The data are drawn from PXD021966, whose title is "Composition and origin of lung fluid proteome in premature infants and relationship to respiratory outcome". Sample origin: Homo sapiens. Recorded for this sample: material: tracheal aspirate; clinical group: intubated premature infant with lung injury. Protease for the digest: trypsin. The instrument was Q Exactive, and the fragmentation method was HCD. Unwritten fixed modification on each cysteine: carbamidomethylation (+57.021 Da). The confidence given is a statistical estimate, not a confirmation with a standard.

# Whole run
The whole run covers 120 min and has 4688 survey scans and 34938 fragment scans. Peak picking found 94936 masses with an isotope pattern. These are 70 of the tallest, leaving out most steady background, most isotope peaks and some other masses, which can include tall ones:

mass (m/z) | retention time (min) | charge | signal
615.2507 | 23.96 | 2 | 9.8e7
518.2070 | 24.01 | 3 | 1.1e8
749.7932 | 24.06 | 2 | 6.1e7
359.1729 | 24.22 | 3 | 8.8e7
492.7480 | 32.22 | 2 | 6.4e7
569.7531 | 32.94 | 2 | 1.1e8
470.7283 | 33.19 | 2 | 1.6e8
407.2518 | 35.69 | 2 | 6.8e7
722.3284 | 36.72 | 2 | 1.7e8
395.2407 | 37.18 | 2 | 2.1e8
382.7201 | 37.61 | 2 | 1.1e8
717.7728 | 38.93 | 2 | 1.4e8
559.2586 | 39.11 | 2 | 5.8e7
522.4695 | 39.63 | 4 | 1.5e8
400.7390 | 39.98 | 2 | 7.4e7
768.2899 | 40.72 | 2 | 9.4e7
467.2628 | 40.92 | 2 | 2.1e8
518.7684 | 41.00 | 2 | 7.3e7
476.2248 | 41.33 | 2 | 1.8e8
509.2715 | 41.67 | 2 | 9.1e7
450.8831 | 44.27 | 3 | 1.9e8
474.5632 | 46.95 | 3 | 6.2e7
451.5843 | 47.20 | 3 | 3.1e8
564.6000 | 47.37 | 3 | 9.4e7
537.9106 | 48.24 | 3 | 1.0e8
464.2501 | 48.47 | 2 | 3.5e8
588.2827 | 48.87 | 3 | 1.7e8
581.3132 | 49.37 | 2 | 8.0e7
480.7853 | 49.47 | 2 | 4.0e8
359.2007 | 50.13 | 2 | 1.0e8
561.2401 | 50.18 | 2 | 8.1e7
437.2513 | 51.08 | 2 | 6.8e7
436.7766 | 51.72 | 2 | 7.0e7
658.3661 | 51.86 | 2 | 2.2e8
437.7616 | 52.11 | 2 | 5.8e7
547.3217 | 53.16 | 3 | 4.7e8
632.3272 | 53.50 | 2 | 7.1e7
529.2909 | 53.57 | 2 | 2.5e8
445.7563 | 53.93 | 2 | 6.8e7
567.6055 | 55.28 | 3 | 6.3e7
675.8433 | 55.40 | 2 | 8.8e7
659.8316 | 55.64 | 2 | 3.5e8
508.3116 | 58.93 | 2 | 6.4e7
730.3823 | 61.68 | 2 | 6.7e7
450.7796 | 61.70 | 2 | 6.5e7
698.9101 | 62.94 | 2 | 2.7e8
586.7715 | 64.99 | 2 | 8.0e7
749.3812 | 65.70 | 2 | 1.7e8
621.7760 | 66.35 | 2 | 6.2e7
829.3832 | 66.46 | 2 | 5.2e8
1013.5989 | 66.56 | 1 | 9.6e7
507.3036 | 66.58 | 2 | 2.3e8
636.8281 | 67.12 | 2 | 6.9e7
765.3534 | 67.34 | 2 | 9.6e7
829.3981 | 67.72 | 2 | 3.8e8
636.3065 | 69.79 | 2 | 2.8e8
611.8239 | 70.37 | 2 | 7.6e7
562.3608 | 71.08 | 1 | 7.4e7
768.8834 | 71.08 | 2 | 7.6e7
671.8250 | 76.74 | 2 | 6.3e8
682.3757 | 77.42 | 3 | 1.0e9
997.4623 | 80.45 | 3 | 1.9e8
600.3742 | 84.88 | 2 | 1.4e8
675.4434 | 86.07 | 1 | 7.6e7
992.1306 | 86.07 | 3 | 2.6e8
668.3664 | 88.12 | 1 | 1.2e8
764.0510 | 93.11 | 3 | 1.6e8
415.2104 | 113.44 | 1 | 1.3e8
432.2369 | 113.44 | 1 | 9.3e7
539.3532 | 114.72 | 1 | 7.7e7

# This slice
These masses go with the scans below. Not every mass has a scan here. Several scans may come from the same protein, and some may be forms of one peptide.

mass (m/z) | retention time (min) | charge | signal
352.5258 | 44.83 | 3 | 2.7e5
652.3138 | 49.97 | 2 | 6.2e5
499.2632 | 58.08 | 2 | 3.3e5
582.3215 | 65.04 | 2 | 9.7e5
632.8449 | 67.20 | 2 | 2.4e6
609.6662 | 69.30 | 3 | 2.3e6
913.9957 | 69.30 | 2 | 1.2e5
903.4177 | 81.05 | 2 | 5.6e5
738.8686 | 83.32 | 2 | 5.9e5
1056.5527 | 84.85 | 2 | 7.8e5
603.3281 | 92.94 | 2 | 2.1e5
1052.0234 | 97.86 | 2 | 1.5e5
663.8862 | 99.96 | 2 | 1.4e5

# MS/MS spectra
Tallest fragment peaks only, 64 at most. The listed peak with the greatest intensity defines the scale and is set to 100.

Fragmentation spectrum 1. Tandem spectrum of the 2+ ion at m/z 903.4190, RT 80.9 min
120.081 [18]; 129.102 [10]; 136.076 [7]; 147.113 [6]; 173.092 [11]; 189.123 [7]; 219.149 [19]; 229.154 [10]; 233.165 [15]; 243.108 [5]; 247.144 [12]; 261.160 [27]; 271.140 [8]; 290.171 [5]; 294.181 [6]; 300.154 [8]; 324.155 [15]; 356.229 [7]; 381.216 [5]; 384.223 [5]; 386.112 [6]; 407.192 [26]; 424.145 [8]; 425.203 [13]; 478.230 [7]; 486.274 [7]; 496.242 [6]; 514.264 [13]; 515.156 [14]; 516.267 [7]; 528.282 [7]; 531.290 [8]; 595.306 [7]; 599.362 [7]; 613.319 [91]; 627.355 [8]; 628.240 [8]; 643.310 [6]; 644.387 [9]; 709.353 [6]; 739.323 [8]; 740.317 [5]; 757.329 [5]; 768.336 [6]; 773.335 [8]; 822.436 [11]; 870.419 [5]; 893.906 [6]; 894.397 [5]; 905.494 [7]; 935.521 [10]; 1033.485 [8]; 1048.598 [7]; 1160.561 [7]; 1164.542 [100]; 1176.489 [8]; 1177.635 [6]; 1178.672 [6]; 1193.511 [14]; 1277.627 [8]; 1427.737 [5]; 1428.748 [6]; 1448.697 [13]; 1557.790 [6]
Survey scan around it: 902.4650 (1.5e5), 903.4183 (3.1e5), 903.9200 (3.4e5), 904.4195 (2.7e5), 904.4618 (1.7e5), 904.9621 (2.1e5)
Peak identities: 613.319 (y6), 324.155 (int PPE), 1193.511 (b10), 425.203 (int PPET), 173.092 (int TA), 1176.489 (b10-NH3), 739.323 (b7-H2O), 300.154 (b3), 1033.485 (b9), 136.076 (imm. Y), 595.306 (y6-H2O), 189.123 (y2), 516.267 (y5), 496.242 (int PPETA), 757.329 (b7), 870.419 (b8), 740.317 (b7-NH3), 290.171 (y3)
Candidate: EGILNDDIYCPPETAV
Posterior probability: 0.99
Close rivals: none in contention
Protein: Moesin (MSN, P26038)

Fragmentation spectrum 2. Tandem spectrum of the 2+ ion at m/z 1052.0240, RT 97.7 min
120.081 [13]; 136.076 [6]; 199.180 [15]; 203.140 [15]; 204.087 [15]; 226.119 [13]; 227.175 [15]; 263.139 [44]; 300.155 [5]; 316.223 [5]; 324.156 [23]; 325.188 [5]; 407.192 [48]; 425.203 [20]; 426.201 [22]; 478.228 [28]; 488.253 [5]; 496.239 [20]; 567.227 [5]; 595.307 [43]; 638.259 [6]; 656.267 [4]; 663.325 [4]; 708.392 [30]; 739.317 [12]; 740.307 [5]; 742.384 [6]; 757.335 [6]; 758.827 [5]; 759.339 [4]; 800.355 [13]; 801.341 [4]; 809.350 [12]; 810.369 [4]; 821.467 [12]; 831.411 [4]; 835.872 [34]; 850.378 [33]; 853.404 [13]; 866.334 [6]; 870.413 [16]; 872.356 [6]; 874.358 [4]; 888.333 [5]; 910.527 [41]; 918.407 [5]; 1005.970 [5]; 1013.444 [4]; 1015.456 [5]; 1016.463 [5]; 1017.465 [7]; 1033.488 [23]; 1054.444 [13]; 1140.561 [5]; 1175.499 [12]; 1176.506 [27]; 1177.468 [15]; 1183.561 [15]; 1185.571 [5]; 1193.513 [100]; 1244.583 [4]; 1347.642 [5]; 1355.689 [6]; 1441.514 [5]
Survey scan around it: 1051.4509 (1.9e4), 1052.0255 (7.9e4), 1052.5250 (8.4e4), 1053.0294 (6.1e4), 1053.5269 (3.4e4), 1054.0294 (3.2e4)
Relative to scan 1, the neutral mass is about 297.21 Da heavier. Shared peaks include scan 1's b3, b7, b8, b9 and b10. Moved by the same mass: scan 1's y6 to 910.527 (y9 here).
Peak identities: 1193.513 (b10), 595.307 (int PPETAV), 910.527 (y9), 1033.488 (b9), 324.156 (int PPE), 496.239 (int PPETA), 425.203 (int PPET), 870.413 (b8), 203.140 (y2), 853.404 (b8-NH3), 739.317 (b7-H2O), 1175.499 (b10-H2O), 1017.465 (b9-NH3 isotope), 136.076 (imm. Y), 757.335 (b7), 1016.463 (b9-NH3), 300.155 (b3), 316.223 (y3), 740.307 (b7-NH3)
Candidate: EGILNDDIYCPPETAVLLA
Posterior probability: 0.90
Close rivals: none in contention
Protein: Moesin (MSN, P26038)

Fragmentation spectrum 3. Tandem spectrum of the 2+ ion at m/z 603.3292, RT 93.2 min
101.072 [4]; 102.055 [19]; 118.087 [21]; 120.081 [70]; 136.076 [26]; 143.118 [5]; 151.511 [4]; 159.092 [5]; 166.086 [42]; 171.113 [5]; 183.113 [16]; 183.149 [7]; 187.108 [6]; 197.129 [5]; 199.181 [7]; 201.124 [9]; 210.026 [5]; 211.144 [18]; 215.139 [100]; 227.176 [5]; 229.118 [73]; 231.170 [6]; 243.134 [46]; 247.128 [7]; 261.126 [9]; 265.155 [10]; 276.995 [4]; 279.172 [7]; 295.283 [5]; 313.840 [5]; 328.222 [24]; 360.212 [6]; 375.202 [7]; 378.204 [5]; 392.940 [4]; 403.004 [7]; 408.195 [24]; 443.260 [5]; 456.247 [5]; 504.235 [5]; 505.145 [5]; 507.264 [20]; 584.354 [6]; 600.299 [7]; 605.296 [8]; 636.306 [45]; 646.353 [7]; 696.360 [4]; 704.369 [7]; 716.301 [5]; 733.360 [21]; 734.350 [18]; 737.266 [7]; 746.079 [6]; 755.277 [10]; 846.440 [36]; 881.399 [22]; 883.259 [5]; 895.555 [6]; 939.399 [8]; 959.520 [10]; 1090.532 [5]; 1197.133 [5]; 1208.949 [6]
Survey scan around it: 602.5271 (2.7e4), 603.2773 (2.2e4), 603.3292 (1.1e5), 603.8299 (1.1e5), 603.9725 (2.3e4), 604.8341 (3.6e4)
Peak identities: 229.118 (y2-H2O), 120.081 (imm. F), 636.306 (b5), 846.440 (b7), 408.195 (b3), 118.087 (y1), 733.360 (b6), 507.264 (b4), 102.055 (imm. E), 959.520 (b8), 261.126 (b2), 247.128 (y2), 360.212 (y3), 197.129 (b2-CH4SO)
Candidate: M(ox)LFVEPILEV
Posterior probability: 0.99
Close rivals: none in contention
Protein: Plasma protease C1 inhibitor (SERPING1, P05155)

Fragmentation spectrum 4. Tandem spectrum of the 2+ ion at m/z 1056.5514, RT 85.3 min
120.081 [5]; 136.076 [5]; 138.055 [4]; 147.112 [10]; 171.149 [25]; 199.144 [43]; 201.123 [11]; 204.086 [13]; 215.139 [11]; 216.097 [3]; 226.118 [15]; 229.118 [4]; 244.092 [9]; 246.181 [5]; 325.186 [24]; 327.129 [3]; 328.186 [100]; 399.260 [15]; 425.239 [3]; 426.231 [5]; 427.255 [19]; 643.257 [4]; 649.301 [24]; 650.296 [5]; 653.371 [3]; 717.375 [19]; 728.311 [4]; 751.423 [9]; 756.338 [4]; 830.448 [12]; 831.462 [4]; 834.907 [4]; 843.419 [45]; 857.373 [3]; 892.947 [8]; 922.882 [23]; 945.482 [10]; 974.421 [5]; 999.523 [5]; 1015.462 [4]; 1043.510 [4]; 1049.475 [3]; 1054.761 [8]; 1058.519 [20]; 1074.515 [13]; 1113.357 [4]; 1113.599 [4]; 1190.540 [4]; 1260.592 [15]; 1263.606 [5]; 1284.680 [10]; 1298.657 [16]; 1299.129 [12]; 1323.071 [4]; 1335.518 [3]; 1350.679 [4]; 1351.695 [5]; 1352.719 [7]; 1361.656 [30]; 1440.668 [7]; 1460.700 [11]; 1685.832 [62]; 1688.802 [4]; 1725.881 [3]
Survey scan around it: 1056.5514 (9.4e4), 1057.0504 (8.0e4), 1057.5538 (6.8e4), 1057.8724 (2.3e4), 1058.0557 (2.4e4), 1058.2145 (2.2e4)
Peak identities: 328.186 (b3), 1685.832 (y15), 843.419 (y15++), 199.144 (b2), 1361.656 (y12), 171.149 (a2), 325.186 (int VPQ), 717.375 (y7), 427.255 (b4), 226.118 (int PQ), 1260.592 (y11), 399.260 (a4), 1074.515 (y10), 830.448 (y8), 1460.700 (y13), 201.123 (int VT), 147.112 (y1), 945.482 (y9), 751.423 (b7), 892.947 (y16++), 426.231 (int PQVT), 246.181 (y2), 229.118 (int VE), 834.907 (y15-NH3++), 425.239 (int VEVP)
Candidate: VVEVPQVTWEDIGGLEDVK
Posterior probability: 0.99
Close rivals: none in contention
Protein: Transitional endoplasmic reticulum ATPase (VCP, P55072)

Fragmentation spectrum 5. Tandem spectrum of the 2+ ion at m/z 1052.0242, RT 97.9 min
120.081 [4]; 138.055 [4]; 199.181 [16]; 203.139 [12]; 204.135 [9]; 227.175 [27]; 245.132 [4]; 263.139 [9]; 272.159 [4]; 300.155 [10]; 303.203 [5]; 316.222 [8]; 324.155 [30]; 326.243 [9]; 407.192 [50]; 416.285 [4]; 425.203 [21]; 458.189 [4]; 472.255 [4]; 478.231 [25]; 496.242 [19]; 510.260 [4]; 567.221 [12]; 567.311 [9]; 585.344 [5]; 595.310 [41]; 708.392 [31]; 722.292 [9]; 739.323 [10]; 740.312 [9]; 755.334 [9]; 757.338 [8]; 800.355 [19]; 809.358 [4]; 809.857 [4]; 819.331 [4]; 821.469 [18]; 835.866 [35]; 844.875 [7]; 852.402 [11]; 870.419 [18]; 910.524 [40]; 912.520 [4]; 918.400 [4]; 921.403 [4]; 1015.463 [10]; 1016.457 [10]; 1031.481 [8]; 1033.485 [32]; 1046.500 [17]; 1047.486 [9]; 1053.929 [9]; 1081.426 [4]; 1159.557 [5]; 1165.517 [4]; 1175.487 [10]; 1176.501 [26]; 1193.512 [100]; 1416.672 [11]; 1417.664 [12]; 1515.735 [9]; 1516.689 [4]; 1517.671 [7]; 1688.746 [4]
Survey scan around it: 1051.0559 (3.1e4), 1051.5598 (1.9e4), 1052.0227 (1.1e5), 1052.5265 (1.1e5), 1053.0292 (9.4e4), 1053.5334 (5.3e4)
The same precursor as scan 2 and at about the same time. Recurring here: that scan's b3, b7, b8, b9, b10, y2, y3 and y9.
Peak identities: 1193.512 (b10), 595.310 (int PPETAV), 910.524 (y9), 1033.485 (b9), 324.155 (int PPE), 425.203 (int PPET), 496.242 (int PPETA), 870.419 (b8), 203.139 (y2), 852.402 (b8-H2O), 739.323 (b7-H2O), 1016.457 (b9-NH3), 1015.463 (b9-H2O), 300.155 (b3), 326.243 (int VLL), 740.312 (b7-NH3), 757.338 (b7), 316.222 (y3), 458.189 (int LNDD), 272.159 (a3), 1165.517 (a10), 1688.746 (b15), 510.260 (b5-NH3)
Candidate: EGILNDDIYCPPETAVLLA
Posterior probability: 0.99
Close rivals: none in contention
Protein: Moesin (MSN, P26038)

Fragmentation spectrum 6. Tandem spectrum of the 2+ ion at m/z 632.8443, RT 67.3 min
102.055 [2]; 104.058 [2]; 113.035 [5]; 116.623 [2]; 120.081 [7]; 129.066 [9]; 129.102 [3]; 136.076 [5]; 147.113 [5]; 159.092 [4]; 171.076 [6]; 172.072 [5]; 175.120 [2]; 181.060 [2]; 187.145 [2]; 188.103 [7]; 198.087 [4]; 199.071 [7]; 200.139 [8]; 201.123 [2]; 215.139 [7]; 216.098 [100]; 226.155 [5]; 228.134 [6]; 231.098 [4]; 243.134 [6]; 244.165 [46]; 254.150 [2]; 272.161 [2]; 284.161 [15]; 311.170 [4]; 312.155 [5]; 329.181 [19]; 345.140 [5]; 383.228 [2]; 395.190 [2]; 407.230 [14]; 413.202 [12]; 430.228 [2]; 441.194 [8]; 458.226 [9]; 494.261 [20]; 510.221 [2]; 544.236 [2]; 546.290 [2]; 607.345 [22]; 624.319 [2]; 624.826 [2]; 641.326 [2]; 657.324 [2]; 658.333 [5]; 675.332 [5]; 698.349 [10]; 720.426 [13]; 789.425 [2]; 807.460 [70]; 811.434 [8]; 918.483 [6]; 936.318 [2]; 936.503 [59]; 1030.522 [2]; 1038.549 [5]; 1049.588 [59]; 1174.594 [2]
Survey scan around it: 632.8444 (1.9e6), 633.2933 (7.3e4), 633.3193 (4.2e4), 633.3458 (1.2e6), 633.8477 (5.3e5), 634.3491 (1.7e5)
Peak identities: 216.098 (b2), 807.460 (y7), 936.503 (y8), 1049.588 (y9), 244.165 (y2), 607.345 (y5), 494.261 (y4), 329.181 (b3), 407.230 (y3), 720.426 (y6), 458.226 (b4), 200.139 (int NL-CO), 441.194 (b4-NH3), 188.103 (a2), 199.071 (b2-NH3), 215.139 (int LE-CO), 243.134 (int LE), 228.134 (int NL), 312.155 (b3-NH3), 147.113 (y1), 226.155 (y2-H2O), 136.076 (imm. Y), 198.087 (b2-H2O), 311.170 (b3-H2O), 129.102 (y1-H2O), 430.228 (a4), 201.123 (int SI), 102.055 (imm. E)
Candidate: TNLESILSYPK
Posterior probability: 0.99
Close rivals: none in contention
Protein: Plasma protease C1 inhibitor (SERPING1, P05155)

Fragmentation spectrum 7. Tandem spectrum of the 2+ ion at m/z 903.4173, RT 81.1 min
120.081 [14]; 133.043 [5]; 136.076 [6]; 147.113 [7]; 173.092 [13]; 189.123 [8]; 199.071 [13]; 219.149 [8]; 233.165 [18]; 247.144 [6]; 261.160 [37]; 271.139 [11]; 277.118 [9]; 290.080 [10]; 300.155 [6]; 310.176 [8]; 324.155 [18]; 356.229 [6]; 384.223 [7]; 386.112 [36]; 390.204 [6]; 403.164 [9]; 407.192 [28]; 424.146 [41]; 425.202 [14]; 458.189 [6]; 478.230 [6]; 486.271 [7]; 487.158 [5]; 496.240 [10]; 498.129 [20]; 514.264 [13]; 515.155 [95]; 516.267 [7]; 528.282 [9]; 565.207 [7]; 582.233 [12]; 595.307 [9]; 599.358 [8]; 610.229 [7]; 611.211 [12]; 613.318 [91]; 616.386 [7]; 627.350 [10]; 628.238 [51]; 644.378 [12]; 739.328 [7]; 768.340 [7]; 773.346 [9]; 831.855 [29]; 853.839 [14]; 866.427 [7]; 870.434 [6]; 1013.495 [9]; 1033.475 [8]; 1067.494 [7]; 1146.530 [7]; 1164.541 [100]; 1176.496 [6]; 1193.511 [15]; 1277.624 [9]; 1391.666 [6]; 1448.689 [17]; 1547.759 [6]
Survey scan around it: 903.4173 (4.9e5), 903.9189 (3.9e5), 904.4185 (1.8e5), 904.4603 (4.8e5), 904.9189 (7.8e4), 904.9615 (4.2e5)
The same precursor as scan 1 and at about the same time. Recurring here: scan 1's b3, b9, b10, y2, y5 and y6.
Peak identities: 613.318 (y6), 324.155 (int PPE), 1193.511 (b10), 425.202 (int PPET), 496.240 (int PPETA), 595.307 (y6-H2O), 773.346 (y7), 1033.475 (b9), 189.123 (y2), 516.267 (y5), 739.328 (b7-H2O), 300.155 (b3), 1176.496 (b10-NH3), 458.189 (int LNDD), 136.076 (imm. Y), 133.043 (imm. C(cam))
Candidate: EGILNDDIYCPPETAV
Posterior probability: 0.90
Close rivals: none in contention
Protein: Moesin (MSN, P26038)

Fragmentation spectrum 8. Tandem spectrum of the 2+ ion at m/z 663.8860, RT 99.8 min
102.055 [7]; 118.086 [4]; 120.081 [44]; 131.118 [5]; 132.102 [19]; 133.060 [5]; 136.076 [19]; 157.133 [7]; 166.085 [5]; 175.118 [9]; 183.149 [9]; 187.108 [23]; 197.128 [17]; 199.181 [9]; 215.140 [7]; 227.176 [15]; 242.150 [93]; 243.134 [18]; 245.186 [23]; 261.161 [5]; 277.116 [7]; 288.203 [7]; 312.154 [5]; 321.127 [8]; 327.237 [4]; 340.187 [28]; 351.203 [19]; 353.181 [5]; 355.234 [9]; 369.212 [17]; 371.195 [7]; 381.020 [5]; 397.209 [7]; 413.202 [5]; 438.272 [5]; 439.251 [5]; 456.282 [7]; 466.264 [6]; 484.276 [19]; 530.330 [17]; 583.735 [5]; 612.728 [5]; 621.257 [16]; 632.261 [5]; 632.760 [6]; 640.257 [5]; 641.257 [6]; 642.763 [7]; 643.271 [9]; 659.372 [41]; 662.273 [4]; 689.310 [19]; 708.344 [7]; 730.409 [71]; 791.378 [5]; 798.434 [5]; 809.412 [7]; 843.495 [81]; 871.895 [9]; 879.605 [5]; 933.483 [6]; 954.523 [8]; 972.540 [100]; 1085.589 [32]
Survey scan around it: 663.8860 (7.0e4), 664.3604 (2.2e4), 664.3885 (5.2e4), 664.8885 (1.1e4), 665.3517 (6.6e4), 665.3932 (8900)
Peak identities: 972.540 (y8), 242.150 (b3), 843.495 (y7), 730.409 (y6), 659.372 (y5), 484.276 (b5), 243.134 (int LE), 530.330 (y4), 227.176 (int LL), 175.118 (y1), 199.181 (int LL-CO), 355.234 (b4), 954.523 (y8-H2O), 288.203 (y2), 456.282 (a5), 102.055 (imm. E), 215.140 (int LE-CO), 466.264 (b5-H2O), 327.237 (a4)
Candidate: GALLELAEELLR
Posterior probability: 0.99
Close rivals: none in contention
Protein: T-complex protein 1 subunit theta (CCT8, P50990)

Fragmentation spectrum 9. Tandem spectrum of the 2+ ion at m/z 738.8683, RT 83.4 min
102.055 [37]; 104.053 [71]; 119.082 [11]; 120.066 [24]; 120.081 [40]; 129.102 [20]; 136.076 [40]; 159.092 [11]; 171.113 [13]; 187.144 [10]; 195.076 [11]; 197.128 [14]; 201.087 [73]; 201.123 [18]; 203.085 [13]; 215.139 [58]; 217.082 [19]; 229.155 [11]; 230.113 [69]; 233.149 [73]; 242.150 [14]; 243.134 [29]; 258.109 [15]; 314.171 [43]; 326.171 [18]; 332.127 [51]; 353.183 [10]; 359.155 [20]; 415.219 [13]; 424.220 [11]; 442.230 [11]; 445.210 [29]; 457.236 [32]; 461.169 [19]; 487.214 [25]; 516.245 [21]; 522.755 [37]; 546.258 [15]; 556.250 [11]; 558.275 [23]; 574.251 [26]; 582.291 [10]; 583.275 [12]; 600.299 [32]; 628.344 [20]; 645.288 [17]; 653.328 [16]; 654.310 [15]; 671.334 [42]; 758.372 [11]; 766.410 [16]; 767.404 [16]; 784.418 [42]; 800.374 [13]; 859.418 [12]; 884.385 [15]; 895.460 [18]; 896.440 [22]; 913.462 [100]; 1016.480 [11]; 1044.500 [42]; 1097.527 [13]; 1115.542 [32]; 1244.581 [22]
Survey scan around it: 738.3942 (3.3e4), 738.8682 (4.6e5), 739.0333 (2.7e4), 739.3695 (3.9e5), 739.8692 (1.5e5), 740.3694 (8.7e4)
Peak identities: 913.462 (b8), 201.087 (int AE), 233.149 (y2), 104.053 (imm. M), 230.113 (b2), 215.139 (y2-H2O), 332.127 (int EMA), 314.171 (int ALE), 1044.500 (b9), 671.334 (b6), 784.418 (b7), 102.055 (y1-H2O), 600.299 (b5), 1115.542 (b10), 243.134 (int LE), 445.210 (int ALEM), 487.214 (b4), 120.066 (y1), 896.440 (b8-NH3), 1244.581 (b11), 359.155 (b3), 461.169 (int EMAE), 653.328 (b6-H2O), 766.410 (b7-H2O), 546.258 (y5-H2O), 654.310 (b6-NH3), 258.109 (int QE), 242.150 (int QL), 415.219 (y4-H2O), 203.085 (int MA), 1097.527 (b10-H2O), 859.418 (y8-H2O), 583.275 (b5-NH3), 442.230 (int EQLA), 582.291 (b5-H2O)
Candidate: TQEQLALEMAELT
Posterior probability: 0.98
Close rivals: none in contention
Protein: Moesin (MSN, P26038)

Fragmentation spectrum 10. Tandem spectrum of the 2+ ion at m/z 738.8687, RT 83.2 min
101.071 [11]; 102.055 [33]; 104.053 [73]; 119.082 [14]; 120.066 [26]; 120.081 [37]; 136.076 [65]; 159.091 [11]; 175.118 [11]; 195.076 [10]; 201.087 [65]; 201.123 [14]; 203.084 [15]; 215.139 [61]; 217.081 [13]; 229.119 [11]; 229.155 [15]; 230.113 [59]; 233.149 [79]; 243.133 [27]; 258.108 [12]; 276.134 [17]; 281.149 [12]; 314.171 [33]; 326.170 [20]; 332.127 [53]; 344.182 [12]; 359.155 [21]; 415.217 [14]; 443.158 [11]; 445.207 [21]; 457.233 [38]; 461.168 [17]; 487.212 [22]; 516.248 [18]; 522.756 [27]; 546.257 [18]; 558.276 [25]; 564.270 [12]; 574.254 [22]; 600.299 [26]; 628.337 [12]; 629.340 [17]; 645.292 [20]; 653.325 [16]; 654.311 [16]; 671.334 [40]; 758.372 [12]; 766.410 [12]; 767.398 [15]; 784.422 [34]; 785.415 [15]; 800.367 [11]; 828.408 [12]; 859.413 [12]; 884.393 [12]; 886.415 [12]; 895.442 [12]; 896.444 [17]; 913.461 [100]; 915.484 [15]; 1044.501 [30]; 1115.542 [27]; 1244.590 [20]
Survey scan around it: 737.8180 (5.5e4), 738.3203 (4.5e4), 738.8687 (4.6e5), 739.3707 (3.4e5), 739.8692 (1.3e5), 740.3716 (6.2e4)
Same precursor as scan 9 and at about the same time. Recurring here: scan 9's b6, b7, b8, b9, b10, b11, y1 and y2.
Peak identities: 913.461 (b8), 233.149 (y2), 104.053 (imm. M), 201.087 (int AE), 215.139 (y2-H2O), 230.113 (b2), 332.127 (int EMA), 671.334 (b6), 784.422 (b7), 102.055 (y1-H2O), 314.171 (int ALE), 1044.501 (b9), 243.133 (int LE), 1115.542 (b10), 600.299 (b5), 120.066 (y1), 487.212 (b4), 359.155 (b3), 1244.590 (b11), 546.257 (y5-H2O), 461.168 (int EMAE), 896.444 (b8-NH3), 654.311 (b6-NH3), 653.325 (b6-H2O), 767.398 (b7-NH3), 203.084 (int MA), 415.217 (y4-H2O), 258.108 (int QE), 895.442 (b8-H2O), 766.410 (b7-H2O), 564.270 (y5), 859.413 (y8-H2O), 344.182 (y3-H2O), 101.071 (imm. Q)
Candidate: TQEQLALEMAELT
Posterior probability: 0.99
Close rivals: none in contention
Protein: Moesin (MSN, P26038)

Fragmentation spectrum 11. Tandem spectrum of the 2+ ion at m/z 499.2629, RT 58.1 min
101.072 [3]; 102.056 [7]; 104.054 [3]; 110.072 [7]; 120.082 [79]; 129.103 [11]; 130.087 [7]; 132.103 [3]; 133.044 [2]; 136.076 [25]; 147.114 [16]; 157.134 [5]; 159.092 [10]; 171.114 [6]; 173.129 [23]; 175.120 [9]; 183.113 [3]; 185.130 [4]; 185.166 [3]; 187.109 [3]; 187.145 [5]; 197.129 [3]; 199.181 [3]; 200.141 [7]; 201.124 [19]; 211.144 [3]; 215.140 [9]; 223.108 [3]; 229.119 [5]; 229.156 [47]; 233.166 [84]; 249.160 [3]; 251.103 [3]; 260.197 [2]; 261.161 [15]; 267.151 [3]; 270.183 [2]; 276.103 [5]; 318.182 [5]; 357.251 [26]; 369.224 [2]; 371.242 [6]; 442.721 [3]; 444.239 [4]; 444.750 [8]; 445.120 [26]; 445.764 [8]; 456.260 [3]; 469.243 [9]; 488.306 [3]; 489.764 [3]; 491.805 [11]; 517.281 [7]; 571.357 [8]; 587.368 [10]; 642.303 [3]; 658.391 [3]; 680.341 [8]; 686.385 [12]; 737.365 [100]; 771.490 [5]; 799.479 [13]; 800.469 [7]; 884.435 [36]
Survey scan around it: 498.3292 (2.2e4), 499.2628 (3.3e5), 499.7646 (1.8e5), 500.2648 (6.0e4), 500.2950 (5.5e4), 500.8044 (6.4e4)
Peak identities: 737.365 (y6), 233.166 (a2), 120.082 (imm. F), 884.435 (y7), 357.251 (y3), 136.076 (imm. Y), 147.114 (y1), 261.161 (b2), 129.103 (y1-H2O), 680.341 (y5), 130.087 (y1-NH3), 517.281 (y4), 318.182 (b3), 211.144 (int PL), 442.721 (y7++), 133.044 (imm. C(cam)), 260.197 (y2)
Candidate: LFGYCPLK
Posterior probability: 0.99
Close rivals: none in contention
Protein: Macrophage mannose receptor 1 (MRC1, P22897)

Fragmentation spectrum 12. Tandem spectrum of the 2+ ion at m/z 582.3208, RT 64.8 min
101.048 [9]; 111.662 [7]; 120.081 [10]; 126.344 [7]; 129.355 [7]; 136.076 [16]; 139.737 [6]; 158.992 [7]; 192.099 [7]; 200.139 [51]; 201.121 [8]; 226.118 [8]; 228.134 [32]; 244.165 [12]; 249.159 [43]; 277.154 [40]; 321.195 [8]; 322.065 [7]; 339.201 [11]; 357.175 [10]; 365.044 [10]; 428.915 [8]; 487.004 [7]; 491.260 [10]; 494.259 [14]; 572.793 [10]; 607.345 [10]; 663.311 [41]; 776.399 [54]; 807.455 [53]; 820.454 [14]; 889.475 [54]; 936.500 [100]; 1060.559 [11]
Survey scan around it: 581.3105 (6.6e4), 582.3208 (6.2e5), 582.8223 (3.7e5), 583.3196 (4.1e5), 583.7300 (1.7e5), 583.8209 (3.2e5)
Relative to scan 6, the neutral mass is about 101.05 Da lighter. The peaks in common include scan 6's y2, y4, y5, y7 and y8. Shifted by that mass: scan 6's b3 to 228.134 (b2 here), b4 to 357.175 (b3 here).
Peak identities: 936.500 (y8), 807.455 (y7), 200.139 (a2), 228.134 (b2), 136.076 (imm. Y), 494.259 (y4), 244.165 (y2), 357.175 (b3), 607.345 (y5), 201.121 (int SI)
Candidate: NLESILSYPK
Posterior probability: 0.99
Close rivals: none in contention
Protein: Plasma protease C1 inhibitor (SERPING1, P05155)

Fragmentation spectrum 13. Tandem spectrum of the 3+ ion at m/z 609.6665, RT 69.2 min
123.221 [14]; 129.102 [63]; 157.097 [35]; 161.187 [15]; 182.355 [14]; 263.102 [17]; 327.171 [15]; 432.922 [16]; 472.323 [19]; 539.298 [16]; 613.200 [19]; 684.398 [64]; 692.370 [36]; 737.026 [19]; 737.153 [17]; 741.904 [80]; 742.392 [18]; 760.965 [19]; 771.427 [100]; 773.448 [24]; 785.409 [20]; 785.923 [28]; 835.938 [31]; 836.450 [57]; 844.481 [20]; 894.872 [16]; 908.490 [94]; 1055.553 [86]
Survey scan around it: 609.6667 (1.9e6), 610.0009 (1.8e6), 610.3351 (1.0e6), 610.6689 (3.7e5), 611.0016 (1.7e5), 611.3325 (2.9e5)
Peak identities: 771.427 (y7), 908.490 (y8), 1055.553 (y9), 741.904 (y13++), 684.398 (y6), 129.102 (a2), 692.370 (y12++), 157.097 (b2), 835.938 (y15++), 785.409 (y14++), 472.323 (y4), 327.171 (b4-H2O)
Candidate: GVTSVSQIFHSPDLAIR
Posterior probability: 0.99
Close rivals: none in contention
Protein: Plasma protease C1 inhibitor (SERPING1, P05155)

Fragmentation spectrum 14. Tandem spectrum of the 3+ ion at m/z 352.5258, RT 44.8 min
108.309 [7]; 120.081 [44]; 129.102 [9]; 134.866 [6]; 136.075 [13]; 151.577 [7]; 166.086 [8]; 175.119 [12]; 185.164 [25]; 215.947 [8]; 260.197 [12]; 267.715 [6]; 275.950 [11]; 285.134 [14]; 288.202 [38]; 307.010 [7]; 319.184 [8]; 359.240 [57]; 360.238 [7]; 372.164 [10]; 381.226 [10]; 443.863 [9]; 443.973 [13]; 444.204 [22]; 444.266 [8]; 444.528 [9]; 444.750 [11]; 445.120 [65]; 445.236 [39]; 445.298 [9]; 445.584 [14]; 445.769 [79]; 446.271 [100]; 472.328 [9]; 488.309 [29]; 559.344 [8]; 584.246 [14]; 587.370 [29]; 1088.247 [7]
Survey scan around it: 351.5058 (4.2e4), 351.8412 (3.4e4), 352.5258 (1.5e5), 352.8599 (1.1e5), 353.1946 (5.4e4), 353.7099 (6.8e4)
Peak identities: 359.240 (y3), 120.081 (imm. F), 288.202 (y2), 584.246 (b5), 285.134 (b2), 175.119 (y1), 372.164 (b3), 472.328 (y4)
Candidate: FHSPDLAIR
Posterior probability: 0.99
Close rivals: none in contention
Protein: Plasma protease C1 inhibitor (SERPING1, P05155)

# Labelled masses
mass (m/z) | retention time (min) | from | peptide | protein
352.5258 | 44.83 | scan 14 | FHSPDLAIR | SERPING1
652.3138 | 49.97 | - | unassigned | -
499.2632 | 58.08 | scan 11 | LFGYCPLK | MRC1
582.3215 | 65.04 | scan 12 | NLESILSYPK | SERPING1
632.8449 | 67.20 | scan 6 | TNLESILSYPK | SERPING1
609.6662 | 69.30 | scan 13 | GVTSVSQIFHSPDLAIR | SERPING1
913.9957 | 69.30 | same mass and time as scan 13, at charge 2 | GVTSVSQIFHSPDLAIR | SERPING1
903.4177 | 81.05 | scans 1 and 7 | EGILNDDIYCPPETAV | MSN
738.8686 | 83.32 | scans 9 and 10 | TQEQLALEMAELT | MSN
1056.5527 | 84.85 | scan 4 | VVEVPQVTWEDIGGLEDVK | VCP
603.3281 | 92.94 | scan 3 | M(ox)LFVEPILEV | SERPING1
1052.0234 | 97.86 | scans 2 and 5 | EGILNDDIYCPPETAVLLA | MSN
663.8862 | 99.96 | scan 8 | GALLELAEELLR | CCT8

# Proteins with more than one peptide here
- Scans 1, 2, 5, 7, 9 and 10: 3 peptides of Moesin (MSN, P26038). These scans cover residues 108-126 and 413-425 of its 577 residues.
- Scans 3, 6, 12, 13 and 14: 5 peptides of Plasma protease C1 inhibitor (SERPING1, P05155). These scans cover residues 53-62, 191-201 and 217-233 of its 500 residues.